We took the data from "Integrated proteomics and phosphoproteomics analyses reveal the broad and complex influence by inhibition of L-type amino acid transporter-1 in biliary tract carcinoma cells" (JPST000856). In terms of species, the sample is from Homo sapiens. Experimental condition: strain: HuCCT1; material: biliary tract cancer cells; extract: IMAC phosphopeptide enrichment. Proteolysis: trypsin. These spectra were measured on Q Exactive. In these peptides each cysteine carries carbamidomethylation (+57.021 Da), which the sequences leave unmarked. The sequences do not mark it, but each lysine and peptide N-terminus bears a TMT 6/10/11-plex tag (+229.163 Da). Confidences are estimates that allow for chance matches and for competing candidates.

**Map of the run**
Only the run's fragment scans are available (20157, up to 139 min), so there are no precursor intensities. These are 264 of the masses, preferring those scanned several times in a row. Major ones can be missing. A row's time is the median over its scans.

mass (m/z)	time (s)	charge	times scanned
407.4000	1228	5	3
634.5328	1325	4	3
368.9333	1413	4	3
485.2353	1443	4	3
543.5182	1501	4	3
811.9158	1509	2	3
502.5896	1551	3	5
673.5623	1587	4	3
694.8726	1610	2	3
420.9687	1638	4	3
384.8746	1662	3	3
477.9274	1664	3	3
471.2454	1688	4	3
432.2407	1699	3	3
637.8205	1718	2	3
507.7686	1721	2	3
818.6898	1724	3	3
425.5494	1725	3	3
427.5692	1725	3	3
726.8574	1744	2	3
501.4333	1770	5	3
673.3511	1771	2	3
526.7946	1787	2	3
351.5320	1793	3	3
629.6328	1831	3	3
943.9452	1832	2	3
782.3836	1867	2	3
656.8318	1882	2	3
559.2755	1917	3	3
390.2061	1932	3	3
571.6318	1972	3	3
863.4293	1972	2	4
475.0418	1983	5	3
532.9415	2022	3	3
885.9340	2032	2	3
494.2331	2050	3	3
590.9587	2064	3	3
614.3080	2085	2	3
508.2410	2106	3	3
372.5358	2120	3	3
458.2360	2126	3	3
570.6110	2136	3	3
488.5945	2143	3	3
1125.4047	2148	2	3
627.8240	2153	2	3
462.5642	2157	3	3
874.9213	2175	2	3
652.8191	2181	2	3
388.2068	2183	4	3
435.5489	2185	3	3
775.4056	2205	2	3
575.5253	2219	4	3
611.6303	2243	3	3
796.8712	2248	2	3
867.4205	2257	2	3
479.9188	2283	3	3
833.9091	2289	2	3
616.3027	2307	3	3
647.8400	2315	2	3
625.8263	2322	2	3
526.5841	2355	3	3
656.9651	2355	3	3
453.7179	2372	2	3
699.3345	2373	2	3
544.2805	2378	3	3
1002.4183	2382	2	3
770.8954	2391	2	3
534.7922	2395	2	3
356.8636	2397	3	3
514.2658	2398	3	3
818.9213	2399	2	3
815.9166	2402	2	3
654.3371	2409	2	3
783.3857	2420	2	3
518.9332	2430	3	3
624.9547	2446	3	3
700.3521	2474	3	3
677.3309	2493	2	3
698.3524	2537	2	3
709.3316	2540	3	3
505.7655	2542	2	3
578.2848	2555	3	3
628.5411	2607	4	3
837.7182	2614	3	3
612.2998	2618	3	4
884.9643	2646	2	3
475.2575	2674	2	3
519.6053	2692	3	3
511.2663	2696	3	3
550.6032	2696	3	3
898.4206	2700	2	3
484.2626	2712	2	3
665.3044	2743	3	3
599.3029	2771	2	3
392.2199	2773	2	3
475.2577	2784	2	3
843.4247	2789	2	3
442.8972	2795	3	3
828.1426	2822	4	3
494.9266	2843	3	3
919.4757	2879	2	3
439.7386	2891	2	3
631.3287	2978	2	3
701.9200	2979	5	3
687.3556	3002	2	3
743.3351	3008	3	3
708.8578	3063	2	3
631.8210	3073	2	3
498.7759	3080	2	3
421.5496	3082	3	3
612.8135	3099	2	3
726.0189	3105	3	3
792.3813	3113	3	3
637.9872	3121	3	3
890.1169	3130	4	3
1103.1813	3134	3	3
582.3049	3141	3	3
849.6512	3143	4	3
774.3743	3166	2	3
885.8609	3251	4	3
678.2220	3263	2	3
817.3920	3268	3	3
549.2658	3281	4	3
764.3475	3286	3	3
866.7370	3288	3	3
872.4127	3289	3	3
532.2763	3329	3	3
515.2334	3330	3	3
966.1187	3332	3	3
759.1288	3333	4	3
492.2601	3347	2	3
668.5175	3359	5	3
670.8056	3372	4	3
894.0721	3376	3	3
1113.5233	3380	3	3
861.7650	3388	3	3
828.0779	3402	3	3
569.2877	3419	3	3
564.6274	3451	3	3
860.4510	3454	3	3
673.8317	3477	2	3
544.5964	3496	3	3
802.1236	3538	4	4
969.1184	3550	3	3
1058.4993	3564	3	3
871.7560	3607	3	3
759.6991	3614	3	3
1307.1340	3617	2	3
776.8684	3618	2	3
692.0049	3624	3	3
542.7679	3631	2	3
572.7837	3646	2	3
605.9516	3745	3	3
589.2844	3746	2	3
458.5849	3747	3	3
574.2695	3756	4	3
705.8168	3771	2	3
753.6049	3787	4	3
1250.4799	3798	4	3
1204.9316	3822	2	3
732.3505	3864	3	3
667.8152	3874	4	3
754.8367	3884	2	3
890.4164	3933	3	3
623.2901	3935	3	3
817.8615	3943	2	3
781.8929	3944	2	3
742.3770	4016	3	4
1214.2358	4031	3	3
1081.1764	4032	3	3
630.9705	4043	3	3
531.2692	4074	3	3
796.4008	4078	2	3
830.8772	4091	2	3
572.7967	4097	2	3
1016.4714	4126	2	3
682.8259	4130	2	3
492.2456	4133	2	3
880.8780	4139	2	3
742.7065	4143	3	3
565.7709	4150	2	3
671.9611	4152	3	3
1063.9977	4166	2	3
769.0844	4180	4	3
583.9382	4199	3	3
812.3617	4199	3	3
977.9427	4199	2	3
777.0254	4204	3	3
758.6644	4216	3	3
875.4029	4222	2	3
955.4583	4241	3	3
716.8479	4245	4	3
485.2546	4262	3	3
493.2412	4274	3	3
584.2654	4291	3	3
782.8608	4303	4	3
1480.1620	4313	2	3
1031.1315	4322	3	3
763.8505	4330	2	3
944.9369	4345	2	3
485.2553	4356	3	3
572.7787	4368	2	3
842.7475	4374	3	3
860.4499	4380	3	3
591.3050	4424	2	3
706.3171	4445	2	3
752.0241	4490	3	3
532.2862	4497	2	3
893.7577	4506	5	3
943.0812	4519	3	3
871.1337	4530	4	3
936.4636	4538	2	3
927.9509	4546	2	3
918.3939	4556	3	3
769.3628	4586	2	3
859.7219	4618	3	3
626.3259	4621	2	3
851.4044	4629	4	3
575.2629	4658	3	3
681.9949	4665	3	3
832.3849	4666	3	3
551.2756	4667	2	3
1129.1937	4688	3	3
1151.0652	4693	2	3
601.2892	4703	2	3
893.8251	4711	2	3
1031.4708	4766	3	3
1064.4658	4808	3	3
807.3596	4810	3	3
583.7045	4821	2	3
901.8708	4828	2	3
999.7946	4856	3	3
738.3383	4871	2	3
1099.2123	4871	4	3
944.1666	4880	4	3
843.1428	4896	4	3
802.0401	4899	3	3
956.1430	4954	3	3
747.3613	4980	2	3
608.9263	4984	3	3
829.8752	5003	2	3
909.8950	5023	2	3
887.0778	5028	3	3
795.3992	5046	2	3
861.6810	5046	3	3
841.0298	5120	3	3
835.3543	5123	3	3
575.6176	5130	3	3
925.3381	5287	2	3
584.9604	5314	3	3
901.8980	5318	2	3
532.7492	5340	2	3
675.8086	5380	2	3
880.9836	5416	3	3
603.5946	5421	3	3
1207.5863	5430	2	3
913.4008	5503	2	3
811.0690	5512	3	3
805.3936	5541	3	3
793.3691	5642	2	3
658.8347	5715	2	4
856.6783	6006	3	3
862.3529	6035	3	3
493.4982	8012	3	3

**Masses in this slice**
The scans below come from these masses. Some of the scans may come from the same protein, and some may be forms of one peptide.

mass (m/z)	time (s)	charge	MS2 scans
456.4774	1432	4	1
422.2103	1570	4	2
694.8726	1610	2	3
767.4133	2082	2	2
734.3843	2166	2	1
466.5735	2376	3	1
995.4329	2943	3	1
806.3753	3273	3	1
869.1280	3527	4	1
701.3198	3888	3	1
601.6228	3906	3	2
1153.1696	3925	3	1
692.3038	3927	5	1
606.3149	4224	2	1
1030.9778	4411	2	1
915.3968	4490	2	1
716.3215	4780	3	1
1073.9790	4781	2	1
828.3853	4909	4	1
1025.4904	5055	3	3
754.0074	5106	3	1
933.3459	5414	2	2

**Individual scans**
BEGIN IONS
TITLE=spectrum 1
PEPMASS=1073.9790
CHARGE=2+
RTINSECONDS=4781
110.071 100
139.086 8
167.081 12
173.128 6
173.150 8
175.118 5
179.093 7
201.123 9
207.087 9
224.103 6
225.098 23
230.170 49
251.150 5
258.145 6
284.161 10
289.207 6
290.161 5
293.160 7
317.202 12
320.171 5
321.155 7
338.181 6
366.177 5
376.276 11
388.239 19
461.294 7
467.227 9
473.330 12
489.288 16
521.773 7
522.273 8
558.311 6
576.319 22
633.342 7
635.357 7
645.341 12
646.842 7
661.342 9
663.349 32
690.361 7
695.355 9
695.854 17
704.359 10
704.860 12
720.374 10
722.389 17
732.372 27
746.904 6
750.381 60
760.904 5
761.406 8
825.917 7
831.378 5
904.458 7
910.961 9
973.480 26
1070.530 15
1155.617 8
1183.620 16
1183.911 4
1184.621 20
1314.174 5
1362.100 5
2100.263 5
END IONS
Proposed sequence: SATSSSPGS[Phospho]PLHSLETS[Phospho]L
How sure: moderate, 65%
Runners-up: SATSSSPGS[Phospho]PLHSLET[Phospho]SL [very weak, 30%]
Source protein: Plasma membrane calcium-transporting ATPase 1 (ATP2B1, P20020) (or a close relative)
Assigned peaks for the leading candidate:
immonium H	110.071
y2-H3PO4	201.123
internal HS-H2O	207.087
internal HS	225.098
cleaved tag	230.170
internal LH	251.150
a1	289.207
b1	317.202
internal LHS-H2O	320.171
internal LHS	338.181
b2	388.239
a3	461.294
internal HSLE	467.227
b3	489.288
b4-H2O	558.311
b4	576.319
a5	635.357
b5-H2O	645.341
b5	663.349
b13-H3PO4²⁺	704.359
b13-H3PO4²⁺ 13C	704.860
a6	722.389
b6-H2O	732.372
b6	750.381
b14-H3PO4²⁺	760.904
b14-H3PO4²⁺ 13C	761.406
y16-H3PO4²⁺	831.378
b8	904.458
b9-H3PO4	973.480
b10-H3PO4	1070.530
b11-H3PO4	1183.620
b11-H3PO4 13C	1184.621

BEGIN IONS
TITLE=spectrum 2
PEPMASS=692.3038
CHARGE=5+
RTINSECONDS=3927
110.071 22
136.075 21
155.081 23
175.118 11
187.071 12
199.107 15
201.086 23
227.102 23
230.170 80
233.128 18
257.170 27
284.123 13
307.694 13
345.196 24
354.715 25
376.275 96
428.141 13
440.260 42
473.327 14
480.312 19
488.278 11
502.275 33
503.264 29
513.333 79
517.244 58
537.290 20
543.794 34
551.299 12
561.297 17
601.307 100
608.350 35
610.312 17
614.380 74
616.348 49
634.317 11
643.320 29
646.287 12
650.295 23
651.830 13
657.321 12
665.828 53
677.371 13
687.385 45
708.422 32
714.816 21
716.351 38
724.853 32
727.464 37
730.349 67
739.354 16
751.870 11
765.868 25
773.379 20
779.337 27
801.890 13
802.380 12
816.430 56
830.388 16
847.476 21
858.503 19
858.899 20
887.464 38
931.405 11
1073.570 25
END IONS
Proposed sequence: DGDEKT[Phospho]DEEAEGPYS[Phospho]DNEMLTHK
How sure: very strong, 99%
Runners-up: none found
Source protein: Receptor expression-enhancing protein 3 (REEP3, Q6NUK4)
Assigned peaks:
immonium H	110.071
immonium Y	136.075
internal GP	155.081
internal EG	187.071
internal EA	201.086
cleaved tag	230.170
y2²⁺	257.170
internal EGP	284.123
y3²⁺	307.694
b1	345.196
y1	376.275
b5²⁺	502.275
y2	513.333
b3	517.244
b6-H3PO4²⁺	543.794
y7²⁺	551.299
b7-H3PO4²⁺	601.307
y3	614.380
y9-H3PO4²⁺	643.320
b4	646.287
b7²⁺	650.295
b8-H3PO4²⁺	665.828
b8²⁺	714.816
y10-H3PO4²⁺	724.853
y4	727.464
b9-H3PO4²⁺	730.349
b10-H3PO4²⁺	765.868
y11-H3PO4²⁺	773.379
b9²⁺	779.337
y12-H3PO4²⁺	801.890
b11-H3PO4²⁺	830.388
y5	858.503
b12-H3PO4²⁺	858.899

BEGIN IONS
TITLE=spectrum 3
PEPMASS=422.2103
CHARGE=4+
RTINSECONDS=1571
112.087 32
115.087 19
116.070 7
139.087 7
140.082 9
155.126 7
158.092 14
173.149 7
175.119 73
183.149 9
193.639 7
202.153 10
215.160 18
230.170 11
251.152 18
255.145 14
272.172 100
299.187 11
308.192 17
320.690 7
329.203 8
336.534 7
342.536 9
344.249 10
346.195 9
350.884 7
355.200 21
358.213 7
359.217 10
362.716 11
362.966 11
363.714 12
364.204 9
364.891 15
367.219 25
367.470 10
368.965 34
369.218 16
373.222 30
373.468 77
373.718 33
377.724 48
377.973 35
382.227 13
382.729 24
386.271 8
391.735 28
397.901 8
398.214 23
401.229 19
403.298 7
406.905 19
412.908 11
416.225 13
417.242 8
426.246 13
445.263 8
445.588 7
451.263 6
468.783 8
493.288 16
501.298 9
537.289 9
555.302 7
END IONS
Proposed sequence: unidentified

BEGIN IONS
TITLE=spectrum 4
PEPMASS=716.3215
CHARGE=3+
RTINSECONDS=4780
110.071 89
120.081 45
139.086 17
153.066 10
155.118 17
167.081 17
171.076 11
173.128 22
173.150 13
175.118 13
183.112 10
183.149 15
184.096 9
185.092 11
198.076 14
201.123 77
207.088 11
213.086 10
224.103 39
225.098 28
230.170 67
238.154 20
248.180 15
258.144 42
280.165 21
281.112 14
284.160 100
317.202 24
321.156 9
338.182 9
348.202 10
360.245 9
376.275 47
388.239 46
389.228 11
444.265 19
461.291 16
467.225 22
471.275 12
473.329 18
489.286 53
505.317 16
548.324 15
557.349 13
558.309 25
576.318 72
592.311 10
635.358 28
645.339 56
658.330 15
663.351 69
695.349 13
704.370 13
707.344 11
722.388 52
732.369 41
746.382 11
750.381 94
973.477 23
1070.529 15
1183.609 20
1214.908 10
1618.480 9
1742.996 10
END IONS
Proposed sequence: SATSSSPGS[Phospho]PLHSLETS[Phospho]L
How sure: moderate, 65%
Runners-up: SATSSSPGS[Phospho]PLHS[Phospho]LETSL [very weak, 20%]; SATSSSPGS[Phospho]PLHSLET[Phospho]SL [very weak, 10%]
Source protein: Plasma membrane calcium-transporting ATPase 1 (ATP2B1, P20020) (or a close relative)
Assigned peaks for the leading candidate:
immonium H	110.071
internal SP-H2O	167.081
internal SP	185.092
y2-H3PO4	201.123
internal HS-H2O	207.088
internal HS	225.098
cleaved tag	230.170
b1	317.202
internal LHS	338.182
internal PLH	348.202
a2	360.245
b2	388.239
a3	461.291
internal HSLE	467.225
b3-H2O	471.275
b3	489.286
a4	548.324
b4-H2O	558.309
b4	576.318
a5	635.358
b5-H2O	645.339
b5	663.351
a6	722.388
b6-H2O	732.369
b6	750.381
b9-H3PO4	973.477
b10-H3PO4	1070.529
b11-H3PO4	1183.609

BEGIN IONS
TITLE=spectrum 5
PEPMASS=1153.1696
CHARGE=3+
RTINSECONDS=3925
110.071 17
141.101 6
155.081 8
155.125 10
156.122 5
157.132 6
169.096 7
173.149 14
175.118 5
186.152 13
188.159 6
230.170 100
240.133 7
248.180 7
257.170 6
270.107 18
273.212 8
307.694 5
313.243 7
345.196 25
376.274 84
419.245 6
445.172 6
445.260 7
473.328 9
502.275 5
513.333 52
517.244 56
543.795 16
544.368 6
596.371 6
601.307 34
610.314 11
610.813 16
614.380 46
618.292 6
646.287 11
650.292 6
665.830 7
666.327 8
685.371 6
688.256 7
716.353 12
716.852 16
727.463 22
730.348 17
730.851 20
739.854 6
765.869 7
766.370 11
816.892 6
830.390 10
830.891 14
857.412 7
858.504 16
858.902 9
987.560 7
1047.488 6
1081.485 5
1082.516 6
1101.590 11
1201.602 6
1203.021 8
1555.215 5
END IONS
Same neutral mass as scan 2, in a different charge state and at about the same time. A modification may sit on another residue here, which would move the fragments between the two sites. Recurring here: scan 2's b7²⁺, y1, y2, y2²⁺, y3, y3²⁺, y4 and y5.
Proposed sequence: DGDEKT[Phospho]DEEAEGPY[Phospho]SDNEMLTHK
How sure: weak, 50%
Runners-up: DGDEKT[Phospho]DEEAEGPYS[Phospho]DNEMLTHK [weak, 50%]
Source protein: Receptor expression-enhancing protein 3 (REEP3, Q6NUK4)
Assigned peaks for the leading candidate:
immonium H	110.071
internal GP	155.081
cleaved tag	230.170
y2²⁺	257.170
y3²⁺	307.694
b1	345.196
y1	376.274
b5²⁺	502.275
y2	513.333
b3	517.244
b6-H3PO4²⁺	543.795
y3-H2O	596.371
b7-H3PO4²⁺	601.307
y3	614.380
a4	618.292
b4	646.287
b7²⁺	650.292
b8-H3PO4²⁺	665.830
b8-H3PO4²⁺ 13C	666.327
y4	727.463
b9-H3PO4²⁺	730.348
b9-H3PO4²⁺ 13C	730.851
b10-H3PO4²⁺	765.869
b10-H3PO4²⁺ 13C	766.370
b11-H3PO4²⁺	830.390
b11-H3PO4²⁺ 13C	830.891
y5	858.504
b12-H3PO4²⁺	858.902
y7	1101.590
b7-H3PO4	1201.602

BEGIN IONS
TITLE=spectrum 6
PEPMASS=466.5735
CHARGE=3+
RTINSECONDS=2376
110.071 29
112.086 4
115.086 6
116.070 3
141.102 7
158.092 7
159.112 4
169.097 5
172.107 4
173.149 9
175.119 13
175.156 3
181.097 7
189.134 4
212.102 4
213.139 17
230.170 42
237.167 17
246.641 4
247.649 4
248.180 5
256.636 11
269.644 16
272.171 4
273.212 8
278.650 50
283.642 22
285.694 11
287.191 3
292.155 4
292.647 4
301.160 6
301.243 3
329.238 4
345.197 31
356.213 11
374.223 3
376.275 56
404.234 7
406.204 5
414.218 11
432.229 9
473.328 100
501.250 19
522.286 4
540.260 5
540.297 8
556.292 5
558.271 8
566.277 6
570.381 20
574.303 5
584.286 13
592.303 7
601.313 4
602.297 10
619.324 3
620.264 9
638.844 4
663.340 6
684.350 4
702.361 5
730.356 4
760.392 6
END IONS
Proposed sequence: DSS[Phospho]TQPPK
How sure: moderate, 70%
Runners-up: DSST[Phospho]QPPK [very weak, 25%]
Source protein: Zinc finger CCCH domain-containing protein 18 (ZC3H18, Q86VM9)
Assigned peaks for the leading candidate:
cleaved tag	230.170
y2²⁺	237.167
y3²⁺	285.694
b1	345.197
y1	376.275
a2	404.234
b2-H2O	414.218
b2	432.229
y2	473.328
b3-H3PO4	501.250
y3	570.381
b4-H3PO4	602.297
b5-H3PO4	730.356

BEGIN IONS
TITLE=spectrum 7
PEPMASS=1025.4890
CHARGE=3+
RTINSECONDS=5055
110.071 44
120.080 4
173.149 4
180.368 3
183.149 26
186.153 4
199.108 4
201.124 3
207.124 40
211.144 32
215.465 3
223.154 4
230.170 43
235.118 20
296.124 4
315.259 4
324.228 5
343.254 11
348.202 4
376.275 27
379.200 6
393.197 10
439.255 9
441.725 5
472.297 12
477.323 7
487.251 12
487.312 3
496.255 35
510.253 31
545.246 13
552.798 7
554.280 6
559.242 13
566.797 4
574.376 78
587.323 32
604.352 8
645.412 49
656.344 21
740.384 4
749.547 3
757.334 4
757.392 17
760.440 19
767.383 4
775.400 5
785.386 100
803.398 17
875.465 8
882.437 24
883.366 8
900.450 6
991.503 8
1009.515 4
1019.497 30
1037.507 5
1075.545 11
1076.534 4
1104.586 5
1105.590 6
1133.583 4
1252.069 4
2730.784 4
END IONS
Proposed sequence: IEDS[Phospho]EPHIPLIDDTDAEDDAPTK
How sure: very strong, 99%
Runners-up: none found
Source protein: Plasma membrane calcium-transporting ATPase 1 (ATP2B1, P20020)
Assigned peaks:
immonium H	110.071
internal IP-CO	183.149
internal PT	199.108
internal PH-CO	207.124
internal IP	211.144
cleaved tag	230.170
internal PH	235.118
a1	315.259
internal IPL	324.228
b1	343.254
internal PHI	348.202
y1	376.275
internal PLID	439.255
b2	472.297
y2	477.323
b7-H3PO4²⁺	510.253
internal PLIDD	554.280
b7²⁺	559.242
b8-H3PO4²⁺	566.797
y3	574.376
b3	587.323
y4	645.412
b4-H3PO4	656.344
y5	760.440
b5-H3PO4	785.386
y6	875.465
b6-H3PO4	882.437
b5	883.366
y8	1075.545

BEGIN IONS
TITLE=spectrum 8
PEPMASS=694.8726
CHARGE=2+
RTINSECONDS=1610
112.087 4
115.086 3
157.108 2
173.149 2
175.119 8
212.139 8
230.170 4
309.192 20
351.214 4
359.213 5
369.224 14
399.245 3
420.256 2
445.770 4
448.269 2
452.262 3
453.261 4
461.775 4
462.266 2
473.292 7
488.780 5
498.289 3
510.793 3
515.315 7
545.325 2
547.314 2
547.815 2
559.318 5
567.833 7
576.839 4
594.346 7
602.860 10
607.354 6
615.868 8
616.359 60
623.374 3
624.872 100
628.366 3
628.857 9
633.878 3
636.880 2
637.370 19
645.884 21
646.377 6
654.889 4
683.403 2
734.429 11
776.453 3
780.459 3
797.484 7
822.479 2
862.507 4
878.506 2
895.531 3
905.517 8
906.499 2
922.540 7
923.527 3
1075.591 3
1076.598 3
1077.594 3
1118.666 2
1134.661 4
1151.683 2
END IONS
Proposed sequence: ERPART[Phospho]PPR
How sure: very strong, 99%
Runners-up: none found
Source protein: Zinc finger CCCH domain-containing protein 18 (ZC3H18, Q86VM9)
Assigned peaks:
immonium R-NH3	112.087
y1-H2O	157.108
y1	175.119
cleaved tag	230.170
y3-H2O	351.214
b1	359.213
y3	369.224
b5²⁺	420.256
y4-H3PO4	452.262
b6-H3PO4²⁺	461.775
b2-NH3	498.289
b2	515.315
precursor-H3PO4²⁺	645.884
b4	683.403
y7-H3PO4	776.453
b5-NH3	822.479
b6-H3PO4	922.540

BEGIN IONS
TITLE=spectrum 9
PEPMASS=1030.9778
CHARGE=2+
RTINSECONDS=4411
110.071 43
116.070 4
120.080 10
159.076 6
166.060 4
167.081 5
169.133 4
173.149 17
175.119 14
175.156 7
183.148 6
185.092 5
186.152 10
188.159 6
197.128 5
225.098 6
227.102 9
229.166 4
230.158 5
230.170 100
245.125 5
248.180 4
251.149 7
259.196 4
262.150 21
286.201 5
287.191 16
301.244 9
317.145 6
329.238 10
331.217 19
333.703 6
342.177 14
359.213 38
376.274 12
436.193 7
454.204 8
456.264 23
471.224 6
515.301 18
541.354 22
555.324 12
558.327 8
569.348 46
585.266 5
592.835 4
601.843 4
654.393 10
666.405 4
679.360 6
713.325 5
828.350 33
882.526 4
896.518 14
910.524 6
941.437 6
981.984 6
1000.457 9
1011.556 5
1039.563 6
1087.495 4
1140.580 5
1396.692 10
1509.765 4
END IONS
Proposed sequence: EPLPPFENQDIHSAS[Phospho]A
How sure: moderate, 80%
Runners-up: EPLPPFENQDIHS[Phospho]ASA [very weak, 15%]
Source protein: Phosphatidate phosphatase LPIN1 (LPIN1, Q14693)
Assigned peaks for the leading candidate:
immonium H	110.071
immonium F	120.080
y2-H3PO4	159.076
cleaved tag	230.170
y4-H3PO4	317.145
a1	331.217
b1	359.213
y5-H3PO4	454.204
b2	456.264
internal PPFE	471.224
a3	541.354
b3	569.348
internal PPFEN	585.266
b4	666.405
internal PPFENQ	713.325
a6	882.526
b6	910.524
precursor-H3PO4²⁺	981.984
b7	1039.563
b10	1396.692
b11	1509.765

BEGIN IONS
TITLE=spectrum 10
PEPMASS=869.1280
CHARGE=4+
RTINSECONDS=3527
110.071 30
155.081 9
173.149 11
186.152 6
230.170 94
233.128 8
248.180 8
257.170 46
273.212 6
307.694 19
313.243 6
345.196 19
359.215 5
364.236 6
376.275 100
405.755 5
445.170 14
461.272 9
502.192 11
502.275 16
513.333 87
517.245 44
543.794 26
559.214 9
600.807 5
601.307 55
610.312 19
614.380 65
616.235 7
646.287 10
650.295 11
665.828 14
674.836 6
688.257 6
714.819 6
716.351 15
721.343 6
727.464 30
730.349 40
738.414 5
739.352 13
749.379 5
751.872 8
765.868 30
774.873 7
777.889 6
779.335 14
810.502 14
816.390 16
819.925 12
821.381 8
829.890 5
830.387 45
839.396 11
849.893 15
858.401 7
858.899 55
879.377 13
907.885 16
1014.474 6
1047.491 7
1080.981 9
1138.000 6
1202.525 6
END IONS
Against scan 2, this peptide measures about 16.00 Da heavier. The peaks in common include scan 2's b8²⁺, b9²⁺, y1, y2, y2²⁺, y3, y3²⁺ and y4.
Proposed sequence: DGDEKT[Phospho]DEEAEGPYS[Phospho]DNEM[Oxidation]LTHK
How sure: moderate, 80%
Runners-up: DGDEKT[Phospho]DEEAEGPY[Phospho]SDNEM[Oxidation]LTHK [very weak, 15%]
Source protein: Receptor expression-enhancing protein 3 (REEP3, Q6NUK4)
Assigned peaks for the leading candidate:
immonium H	110.071
internal GP	155.081
cleaved tag	230.170
y2²⁺	257.170
y3²⁺	307.694
b1	345.196
y4²⁺	364.236
y1	376.275
b5²⁺	502.275
y2	513.333
b3	517.245
b6-H3PO4²⁺	543.794
b7-H3PO4²⁺	601.307
y3	614.380
b4	646.287
b7²⁺	650.295
b8-H3PO4²⁺	665.828
b8²⁺	714.819
y4	727.464
b9-H3PO4²⁺	730.349
b10-H3PO4²⁺	765.868
b9²⁺	779.335
y5-CH4SO	810.502
b11-H3PO4²⁺	830.387
b12-H3PO4²⁺	858.899
b11²⁺	879.377
b12²⁺	907.885

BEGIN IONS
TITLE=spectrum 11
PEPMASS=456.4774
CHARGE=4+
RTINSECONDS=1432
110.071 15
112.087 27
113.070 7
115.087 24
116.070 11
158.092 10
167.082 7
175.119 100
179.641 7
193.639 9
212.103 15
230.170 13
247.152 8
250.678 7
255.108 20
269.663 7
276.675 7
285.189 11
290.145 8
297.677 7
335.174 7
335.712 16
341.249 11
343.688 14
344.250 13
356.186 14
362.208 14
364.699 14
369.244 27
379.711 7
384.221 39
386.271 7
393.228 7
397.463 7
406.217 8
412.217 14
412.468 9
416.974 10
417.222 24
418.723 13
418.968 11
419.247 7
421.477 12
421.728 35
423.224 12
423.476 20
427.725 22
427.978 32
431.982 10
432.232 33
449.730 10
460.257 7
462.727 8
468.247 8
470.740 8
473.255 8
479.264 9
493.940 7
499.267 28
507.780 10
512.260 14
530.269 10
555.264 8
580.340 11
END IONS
Proposed sequence: RPNTSPDRGS[Phospho]RDR
How sure: moderate, 70%
Runners-up: something else [very weak, 30%]
Source protein: Zinc finger CCCH domain-containing protein 18 (ZC3H18, Q86VM9), if the peptide is right
Assigned peaks:
immonium R-NH3	112.087
y1-NH3	158.092
y1	175.119
b1²⁺	193.639
cleaved tag	230.170
y2	290.145
y6-H3PO4²⁺	364.699
b5-H2O²⁺	384.221
b1	386.271
b5²⁺	393.228
precursor-H3PO4⁴⁺	431.982
y8-H3PO4²⁺	470.740
b7²⁺	499.267
b3-NH3	580.340

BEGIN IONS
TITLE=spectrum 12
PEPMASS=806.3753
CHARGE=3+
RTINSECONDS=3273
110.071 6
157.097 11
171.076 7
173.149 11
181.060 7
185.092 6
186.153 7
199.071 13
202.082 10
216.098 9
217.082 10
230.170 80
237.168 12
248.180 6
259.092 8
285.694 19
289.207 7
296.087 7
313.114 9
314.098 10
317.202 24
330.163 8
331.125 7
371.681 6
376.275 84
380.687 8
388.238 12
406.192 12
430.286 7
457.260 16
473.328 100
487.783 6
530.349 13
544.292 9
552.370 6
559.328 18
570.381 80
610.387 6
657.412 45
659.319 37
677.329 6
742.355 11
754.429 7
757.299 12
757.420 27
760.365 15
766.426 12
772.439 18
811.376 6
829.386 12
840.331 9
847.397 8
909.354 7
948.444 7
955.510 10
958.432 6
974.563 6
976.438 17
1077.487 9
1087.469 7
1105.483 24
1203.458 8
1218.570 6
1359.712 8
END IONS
Proposed sequence: SAS[Phospho]SDTSEELNSQDSPPK
How sure: moderate, 75%
Runners-up: SASS[Phospho]DTSEELNSQDSPPK [very weak, 20%]
Source protein: Na(+)/H(+) exchange regulatory cofactor NHE-RF1 (NHERF1, O14745)
Assigned peaks for the leading candidate:
internal SP-CO	157.097
internal SP	185.092
internal DT-H2O	199.071
internal NS	202.082
internal SQ	216.098
internal DT	217.082
cleaved tag	230.170
y2²⁺	237.168
internal EE	259.092
y3²⁺	285.694
a1	289.207
internal SQD-H2O	313.114
b1	317.202
internal SQD	331.125
y1	376.275
b2	388.238
b3-H3PO4	457.260
y2	473.328
b4-H3PO4	544.292
y3-H2O	552.370
y3	570.381
y4	657.412
b5-H3PO4	659.319
y5-H2O	754.429
b5	757.299
b6-H3PO4	760.365
y5	772.439
b6-H2O	840.331
b7-H3PO4	847.397
b8-H3PO4	976.438
b9-H3PO4	1105.483
b9	1203.458
b10-H3PO4	1218.570

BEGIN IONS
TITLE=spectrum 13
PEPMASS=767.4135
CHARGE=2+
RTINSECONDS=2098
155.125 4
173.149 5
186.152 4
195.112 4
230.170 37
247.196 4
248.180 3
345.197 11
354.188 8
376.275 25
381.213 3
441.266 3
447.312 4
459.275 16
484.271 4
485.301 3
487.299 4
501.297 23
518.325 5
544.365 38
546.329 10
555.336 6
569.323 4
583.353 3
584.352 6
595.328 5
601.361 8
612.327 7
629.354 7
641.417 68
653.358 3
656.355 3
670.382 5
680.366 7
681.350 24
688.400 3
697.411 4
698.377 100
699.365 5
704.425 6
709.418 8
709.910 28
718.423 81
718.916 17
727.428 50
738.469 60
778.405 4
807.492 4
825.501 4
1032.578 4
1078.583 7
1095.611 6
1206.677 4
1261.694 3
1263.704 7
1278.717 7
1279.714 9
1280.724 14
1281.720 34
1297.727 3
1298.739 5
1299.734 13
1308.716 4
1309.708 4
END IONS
Proposed sequence: DRQS[Phospho]PPPAK
How sure: very strong, 99%
Runners-up: none found
Source protein: Zinc finger CCCH domain-containing protein 18 (ZC3H18, Q86VM9)
Assigned peaks:
internal PP	195.112
cleaved tag	230.170
b1	345.197
y1	376.275
y2	447.312
b2-NH3	484.271
b2	501.297
y3	544.365
y8-H3PO4²⁺	546.329
a3	601.361
b3-NH3	612.327
b3	629.354
y4	641.417
b4-H3PO4	698.377
precursor-H3PO4²⁺	718.423
y5	738.469
y6-H3PO4	807.492

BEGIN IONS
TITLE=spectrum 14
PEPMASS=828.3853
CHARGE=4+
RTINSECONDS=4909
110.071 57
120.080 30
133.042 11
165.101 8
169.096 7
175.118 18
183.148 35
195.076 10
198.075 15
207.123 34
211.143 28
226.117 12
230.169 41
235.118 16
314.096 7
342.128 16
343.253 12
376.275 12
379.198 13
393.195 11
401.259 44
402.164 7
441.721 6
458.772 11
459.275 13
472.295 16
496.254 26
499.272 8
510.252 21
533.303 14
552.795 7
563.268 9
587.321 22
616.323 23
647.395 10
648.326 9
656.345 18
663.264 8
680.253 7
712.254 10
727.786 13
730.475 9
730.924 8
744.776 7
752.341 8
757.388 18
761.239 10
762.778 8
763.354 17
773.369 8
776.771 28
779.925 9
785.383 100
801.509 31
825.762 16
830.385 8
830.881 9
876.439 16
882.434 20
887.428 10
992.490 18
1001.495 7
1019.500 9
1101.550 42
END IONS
Relative to scan 7, this peptide measures about 236.07 Da heavier. Shared peaks include scan 7's b1, b2 and b3.
Proposed sequence: IEDS[Phospho]EPHIPLIDDT[Phospho]DAEDDAPTKR
How sure: very strong, 99%
Runners-up: none found
Source protein: Plasma membrane calcium-transporting ATPase 1 (ATP2B1, P20020)
Assigned peaks:
immonium H	110.071
y1	175.118
cleaved tag	230.169
b1	343.253
y5²⁺	401.259
y6²⁺	458.772
b2	472.295
b7-H3PO4²⁺	510.252
b3	587.321
y9²⁺	616.323
b4-H3PO4	656.345
y4	730.475
b5-H3PO4	785.383
y5	801.509
y13-H3PO4²⁺	830.385
y13-H3PO4²⁺ 13C	830.881
b6-H3PO4	882.434
b7-H3PO4	1019.500

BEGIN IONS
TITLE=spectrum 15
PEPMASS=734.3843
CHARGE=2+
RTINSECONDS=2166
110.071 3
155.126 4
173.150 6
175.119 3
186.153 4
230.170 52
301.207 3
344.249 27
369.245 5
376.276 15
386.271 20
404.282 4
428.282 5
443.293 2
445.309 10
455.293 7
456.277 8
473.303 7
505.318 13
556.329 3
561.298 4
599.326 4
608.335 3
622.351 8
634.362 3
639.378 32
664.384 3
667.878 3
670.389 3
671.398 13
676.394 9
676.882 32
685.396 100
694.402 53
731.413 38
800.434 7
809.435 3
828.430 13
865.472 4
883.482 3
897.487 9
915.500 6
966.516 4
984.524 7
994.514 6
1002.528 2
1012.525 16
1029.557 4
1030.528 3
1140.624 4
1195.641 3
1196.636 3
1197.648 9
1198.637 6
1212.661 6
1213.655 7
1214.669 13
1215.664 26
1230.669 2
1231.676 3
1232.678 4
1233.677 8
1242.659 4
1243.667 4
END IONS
Proposed sequence: RSPS[Phospho]PEEK
How sure: very strong, 99%
Runners-up: none found
Source protein: DnaJ homolog subfamily B member 2 (DNAJB2, P25686)
Assigned peaks:
cleaved tag	230.170
y1	376.276
b1	386.271
a2	445.309
b2-H2O	455.293
b2-NH3	456.277
b2	473.303
y2	505.318
y3	634.362
b4-H3PO4	639.378
precursor-H3PO4²⁺	685.396
y4	731.413
y5-H3PO4	800.434
b6-H3PO4	865.472
y6-H3PO4	897.487
y7-H3PO4	984.524
b7-H3PO4	994.514

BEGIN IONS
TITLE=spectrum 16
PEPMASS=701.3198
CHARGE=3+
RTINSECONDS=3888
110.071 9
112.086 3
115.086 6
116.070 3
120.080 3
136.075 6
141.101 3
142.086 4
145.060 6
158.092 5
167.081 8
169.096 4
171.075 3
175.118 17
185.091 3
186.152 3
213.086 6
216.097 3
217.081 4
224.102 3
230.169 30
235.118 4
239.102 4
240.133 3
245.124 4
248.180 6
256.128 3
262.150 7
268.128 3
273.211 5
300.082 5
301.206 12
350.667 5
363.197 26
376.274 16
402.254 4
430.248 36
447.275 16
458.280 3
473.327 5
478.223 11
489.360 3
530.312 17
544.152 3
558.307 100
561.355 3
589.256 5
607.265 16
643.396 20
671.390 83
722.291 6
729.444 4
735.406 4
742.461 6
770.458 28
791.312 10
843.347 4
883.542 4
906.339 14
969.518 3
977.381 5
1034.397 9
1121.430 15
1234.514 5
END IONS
Proposed sequence: AEQLVLSGADS[Phospho]DEDTSR
How sure: very strong, 99%
Runners-up: none found
Source protein: Isoform 2 of Protein cordon-bleu (COBL, O75128-2)
Assigned peaks:
immonium R-NH3	112.086
internal SG	145.060
y1-NH3	158.092
y1	175.118
internal SGA	216.097
internal DT	217.081
cleaved tag	230.169
y2-NH3	245.124
y2	262.150
a1	273.211
b1	301.206
y3	363.197
a2	402.254
b2	430.248
y4	478.223
a3	530.312
b3	558.307
y5-H2O	589.256
y5	607.265
a4	643.396
b4	671.390
y6	722.291
a5	742.461
b5	770.458
y7-H3PO4	791.312
b6	883.542
y8-H3PO4	906.339
y9-H3PO4	977.381
y10-H3PO4	1034.397
y11-H3PO4	1121.430
y12-H3PO4	1234.514

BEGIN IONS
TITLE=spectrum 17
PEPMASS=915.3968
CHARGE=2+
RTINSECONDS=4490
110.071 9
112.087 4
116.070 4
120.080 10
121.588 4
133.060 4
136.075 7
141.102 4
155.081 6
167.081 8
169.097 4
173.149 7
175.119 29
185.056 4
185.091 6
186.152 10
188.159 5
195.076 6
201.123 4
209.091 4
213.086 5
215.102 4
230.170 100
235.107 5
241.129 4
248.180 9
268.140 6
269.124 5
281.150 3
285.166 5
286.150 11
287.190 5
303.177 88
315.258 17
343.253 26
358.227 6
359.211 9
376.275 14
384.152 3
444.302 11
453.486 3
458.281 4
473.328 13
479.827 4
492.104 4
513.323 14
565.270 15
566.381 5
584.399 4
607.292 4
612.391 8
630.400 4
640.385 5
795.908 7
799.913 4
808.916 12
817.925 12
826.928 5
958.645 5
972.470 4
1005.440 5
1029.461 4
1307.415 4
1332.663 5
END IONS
Proposed sequence: LTSVS[Phospho]S[Phospho]SVDFDQR
How sure: very weak, 30%
Runners-up: LTSVSS[Phospho]S[Phospho]VDFDQR [very weak, 20%]; LTSVS[Phospho]SS[Phospho]VDFDQR [very weak, 15%]; LTS[Phospho]VSS[Phospho]SVDFDQR [very weak, 15%]; something else [very weak, 20%]
Source protein: Mechanosensitive cation channel TMEM63B (TMEM63B, Q5T3F8), if the peptide is right
Assigned peaks for the leading candidate:
immonium R-NH3	112.087
immonium F	120.080
y1	175.119
cleaved tag	230.170
y2-H2O	285.166
y2-NH3	286.150
y2	303.177
a1	315.258
b1	343.253
b2	444.302
b3-H2O	513.323
y4	565.270
b4-H2O	612.391
b4	630.400

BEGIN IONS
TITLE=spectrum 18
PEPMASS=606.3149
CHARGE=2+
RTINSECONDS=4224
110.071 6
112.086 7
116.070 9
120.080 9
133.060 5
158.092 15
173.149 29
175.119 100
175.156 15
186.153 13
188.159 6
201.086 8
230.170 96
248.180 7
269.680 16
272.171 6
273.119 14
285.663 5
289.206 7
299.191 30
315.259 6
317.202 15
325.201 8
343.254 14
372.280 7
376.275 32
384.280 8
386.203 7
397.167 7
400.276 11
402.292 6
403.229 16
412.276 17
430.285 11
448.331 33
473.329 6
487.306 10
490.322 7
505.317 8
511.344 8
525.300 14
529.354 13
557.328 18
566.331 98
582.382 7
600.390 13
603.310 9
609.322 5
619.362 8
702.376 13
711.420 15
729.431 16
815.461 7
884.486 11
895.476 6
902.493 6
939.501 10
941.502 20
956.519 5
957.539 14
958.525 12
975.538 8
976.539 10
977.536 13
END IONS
Proposed sequence: S[Phospho]IVAELDR
How sure: very strong, 98%
Runners-up: none found
Source protein: Coatomer subunit epsilon (COPE, O14579)
Assigned peaks:
immonium R-NH3	112.086
y1-NH3	158.092
y1	175.119
cleaved tag	230.170
y2-NH3	273.119
y3-NH3	386.203
b1	397.167
y3	403.229
b2-H3PO4	412.276
b3-H3PO4	511.344
precursor-H3PO4²⁺	557.328
b4-H3PO4	582.382
y5	603.310
b3	609.322
y6	702.376
b5-H3PO4	711.420
y7	815.461

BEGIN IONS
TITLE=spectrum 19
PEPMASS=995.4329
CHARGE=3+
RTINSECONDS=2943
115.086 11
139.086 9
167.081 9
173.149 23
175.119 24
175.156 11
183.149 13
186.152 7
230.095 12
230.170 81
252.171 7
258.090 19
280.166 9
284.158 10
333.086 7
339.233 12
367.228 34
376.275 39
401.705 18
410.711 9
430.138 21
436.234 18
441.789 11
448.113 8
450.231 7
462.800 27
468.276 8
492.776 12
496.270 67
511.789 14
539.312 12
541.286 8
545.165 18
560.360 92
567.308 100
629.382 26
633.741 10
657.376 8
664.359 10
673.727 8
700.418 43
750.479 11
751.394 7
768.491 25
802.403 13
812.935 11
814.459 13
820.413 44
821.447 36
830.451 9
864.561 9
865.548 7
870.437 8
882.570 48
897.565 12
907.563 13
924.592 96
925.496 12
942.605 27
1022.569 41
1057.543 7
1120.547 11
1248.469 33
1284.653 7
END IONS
Proposed sequence: HEAPSS[Phospho]PISGQPCGDDQNAS[Phospho]PSK
How sure: strong, 95%
Runners-up: none found
Source protein: Nuclear receptor corepressor 1 (NCOR1, O75376)
Assigned peaks:
cleaved tag	230.170
b3²⁺	284.158
internal CGD	333.086
a1	339.233
b1	367.228
y1	376.275
b6-H3PO4²⁺	410.711
internal PCGD	430.138
internal CGDD	448.113
a2	468.276
b2	496.270
a3	539.312
internal PCGDD	545.165
y3	560.360
b3	567.308
y4-H3PO4	629.382
b4	664.359
y5-H3PO4	700.418
b5	751.394
y6-H3PO4	814.459
b6-H3PO4	820.413
y8-H3PO4	1057.543

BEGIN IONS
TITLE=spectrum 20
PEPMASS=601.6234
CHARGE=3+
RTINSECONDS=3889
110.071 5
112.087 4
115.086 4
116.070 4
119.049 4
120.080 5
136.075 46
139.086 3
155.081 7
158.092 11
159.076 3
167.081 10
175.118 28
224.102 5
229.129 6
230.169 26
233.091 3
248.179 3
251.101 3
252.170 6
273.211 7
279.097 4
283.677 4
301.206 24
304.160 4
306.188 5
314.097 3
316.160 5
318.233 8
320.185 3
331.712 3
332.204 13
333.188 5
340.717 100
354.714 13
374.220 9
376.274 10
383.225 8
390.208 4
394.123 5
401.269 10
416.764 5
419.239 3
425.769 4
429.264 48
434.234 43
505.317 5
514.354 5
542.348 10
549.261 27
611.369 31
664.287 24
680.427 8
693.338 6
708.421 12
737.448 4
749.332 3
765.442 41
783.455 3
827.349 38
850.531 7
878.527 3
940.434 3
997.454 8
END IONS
Proposed sequence: AQLS[Phospho]PGIYDDTSAR
How sure: very strong, 99%
Runners-up: none found
Source protein: Nuclear receptor corepressor 1 (NCOR1, O75376)
Assigned peaks:
immonium R-NH3	112.087
immonium Y	136.075
internal PG	155.081
y1-NH3	158.092
internal SA	159.076
y1	175.118
y2-NH3	229.129
cleaved tag	230.169
internal YD-CO	251.101
a1	273.211
internal YD	279.097
b1	301.206
y3-NH3	316.160
y3	333.188
internal YDD	394.123
a2	401.269
b2	429.264
y4	434.234
a3	514.354
b3	542.348
y5	549.261
b4-H3PO4	611.369
y6	664.287
b5-H3PO4	708.421
b6-H3PO4	765.442
y7	827.349
b7-H3PO4	878.527
y8	940.434
y9	997.454

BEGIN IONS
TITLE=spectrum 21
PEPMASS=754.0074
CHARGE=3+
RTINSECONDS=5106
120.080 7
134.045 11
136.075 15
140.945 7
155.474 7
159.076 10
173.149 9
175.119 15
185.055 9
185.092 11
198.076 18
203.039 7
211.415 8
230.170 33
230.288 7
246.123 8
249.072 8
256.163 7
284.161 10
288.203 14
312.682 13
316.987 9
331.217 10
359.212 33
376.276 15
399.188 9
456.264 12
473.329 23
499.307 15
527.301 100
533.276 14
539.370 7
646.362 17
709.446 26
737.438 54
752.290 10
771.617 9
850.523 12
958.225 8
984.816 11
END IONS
Proposed sequence: EPAPLLS[Phospho]AQYETLSDSDD
How sure: moderate, 70%
Runners-up: EPAPLLSAQY[Phospho]ETLSDSDD [very weak, 10%]; EPAPLLSAQYETLS[Phospho]DSDD [very weak, 5%]; something else [very weak, 15%]
Source protein: Nuclear receptor corepressor 1 (NCOR1, O75376)
Assigned peaks for the leading candidate:
y1	134.045
immonium Y	136.075
cleaved tag	230.170
y2	249.072
a1	331.217
b1	359.212
b2	456.264
a3	499.307
b3	527.301
a5	709.446
b5	737.438
y7	752.290
b6	850.523

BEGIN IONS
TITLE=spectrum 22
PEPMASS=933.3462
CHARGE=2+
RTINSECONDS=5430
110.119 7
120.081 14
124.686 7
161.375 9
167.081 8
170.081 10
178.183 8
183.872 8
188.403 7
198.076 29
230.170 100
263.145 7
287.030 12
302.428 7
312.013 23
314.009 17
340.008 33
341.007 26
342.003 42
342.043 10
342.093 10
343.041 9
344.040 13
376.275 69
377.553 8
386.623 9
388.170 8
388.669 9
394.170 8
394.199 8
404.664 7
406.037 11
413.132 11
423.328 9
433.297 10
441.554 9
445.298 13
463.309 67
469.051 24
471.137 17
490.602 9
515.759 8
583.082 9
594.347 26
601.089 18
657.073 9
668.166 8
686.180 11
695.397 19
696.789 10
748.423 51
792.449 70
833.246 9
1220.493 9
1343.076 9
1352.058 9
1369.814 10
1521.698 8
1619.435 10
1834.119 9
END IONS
Proposed sequence: no peptide assigned

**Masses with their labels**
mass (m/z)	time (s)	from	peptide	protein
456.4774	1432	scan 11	RPNTSPDRGS[Phospho]RDR (uncertain)	ZC3H18, if the peptide is right
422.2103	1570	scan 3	unknown	-
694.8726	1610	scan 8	ERPART[Phospho]PPR	ZC3H18
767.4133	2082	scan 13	DRQS[Phospho]PPPAK	ZC3H18
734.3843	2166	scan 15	RSPS[Phospho]PEEK	DNAJB2
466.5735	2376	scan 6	DSS[Phospho]TQPPK (site uncertain)	ZC3H18
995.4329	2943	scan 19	HEAPSS[Phospho]PISGQPCGDDQNAS[Phospho]PSK	NCOR1
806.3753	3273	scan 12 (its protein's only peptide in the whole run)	SAS[Phospho]SDTSEELNSQDSPPK (site uncertain)	NHERF1 (rests on one peptide)
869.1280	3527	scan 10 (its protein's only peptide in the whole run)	DGDEKT[Phospho]DEEAEGPYS[Phospho]DNEM[Oxidation]LTHK (site uncertain)	REEP3 (rests on one peptide)
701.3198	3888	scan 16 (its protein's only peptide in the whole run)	AEQLVLSGADS[Phospho]DEDTSR	COBL (rests on one peptide)
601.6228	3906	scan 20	AQLS[Phospho]PGIYDDTSAR	NCOR1
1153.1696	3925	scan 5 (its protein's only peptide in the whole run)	DGDEKT[Phospho]DEEAEGPY[Phospho]SDNEMLTHK (site uncertain)	REEP3 (rests on one peptide)
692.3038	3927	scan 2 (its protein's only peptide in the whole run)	DGDEKT[Phospho]DEEAEGPYS[Phospho]DNEMLTHK	REEP3 (rests on one peptide)
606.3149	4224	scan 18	S[Phospho]IVAELDR	COPE
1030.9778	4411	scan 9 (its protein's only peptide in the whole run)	EPLPPFENQDIHSAS[Phospho]A (site uncertain)	LPIN1 (rests on one peptide)
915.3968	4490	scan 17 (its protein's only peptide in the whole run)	LTSVS[Phospho]S[Phospho]SVDFDQR (only a guess)	TMEM63B, if the peptide is right (rests on one peptide)
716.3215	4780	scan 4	SATSSSPGS[Phospho]PLHSLETS[Phospho]L (site uncertain)	ATP2B1 (or a close relative)
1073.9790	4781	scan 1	SATSSSPGS[Phospho]PLHSLETS[Phospho]L (site uncertain)	ATP2B1 (or a close relative)
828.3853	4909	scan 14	IEDS[Phospho]EPHIPLIDDT[Phospho]DAEDDAPTKR	ATP2B1
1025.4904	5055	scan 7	IEDS[Phospho]EPHIPLIDDTDAEDDAPTK	ATP2B1
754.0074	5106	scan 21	EPAPLLS[Phospho]AQYETLSDSDD (site uncertain)	NCOR1
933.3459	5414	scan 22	unknown	-

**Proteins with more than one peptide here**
- Scans 1, 4, 7 and 14: 3 peptides of Plasma membrane calcium-transporting ATPase 1 (ATP2B1, P20020). These scans cover residues 1152-1175 and 1203-1220 of its 1220 residues. 1 of the peptides could also come from a close relative.
- Scans 6, 8 and 13: 3 peptides of Zinc finger CCCH domain-containing protein 18 (ZC3H18, Q86VM9). These scans cover residues 672-680, 773-780 and 839-847 of its 953 residues. Scan 11 may belong here too.
- Scans 19, 20 and 21: 3 peptides of Nuclear receptor corepressor 1 (NCOR1, O75376). These scans cover residues 153-175, 1469-1482 and 2423-2440 of its 2440 residues.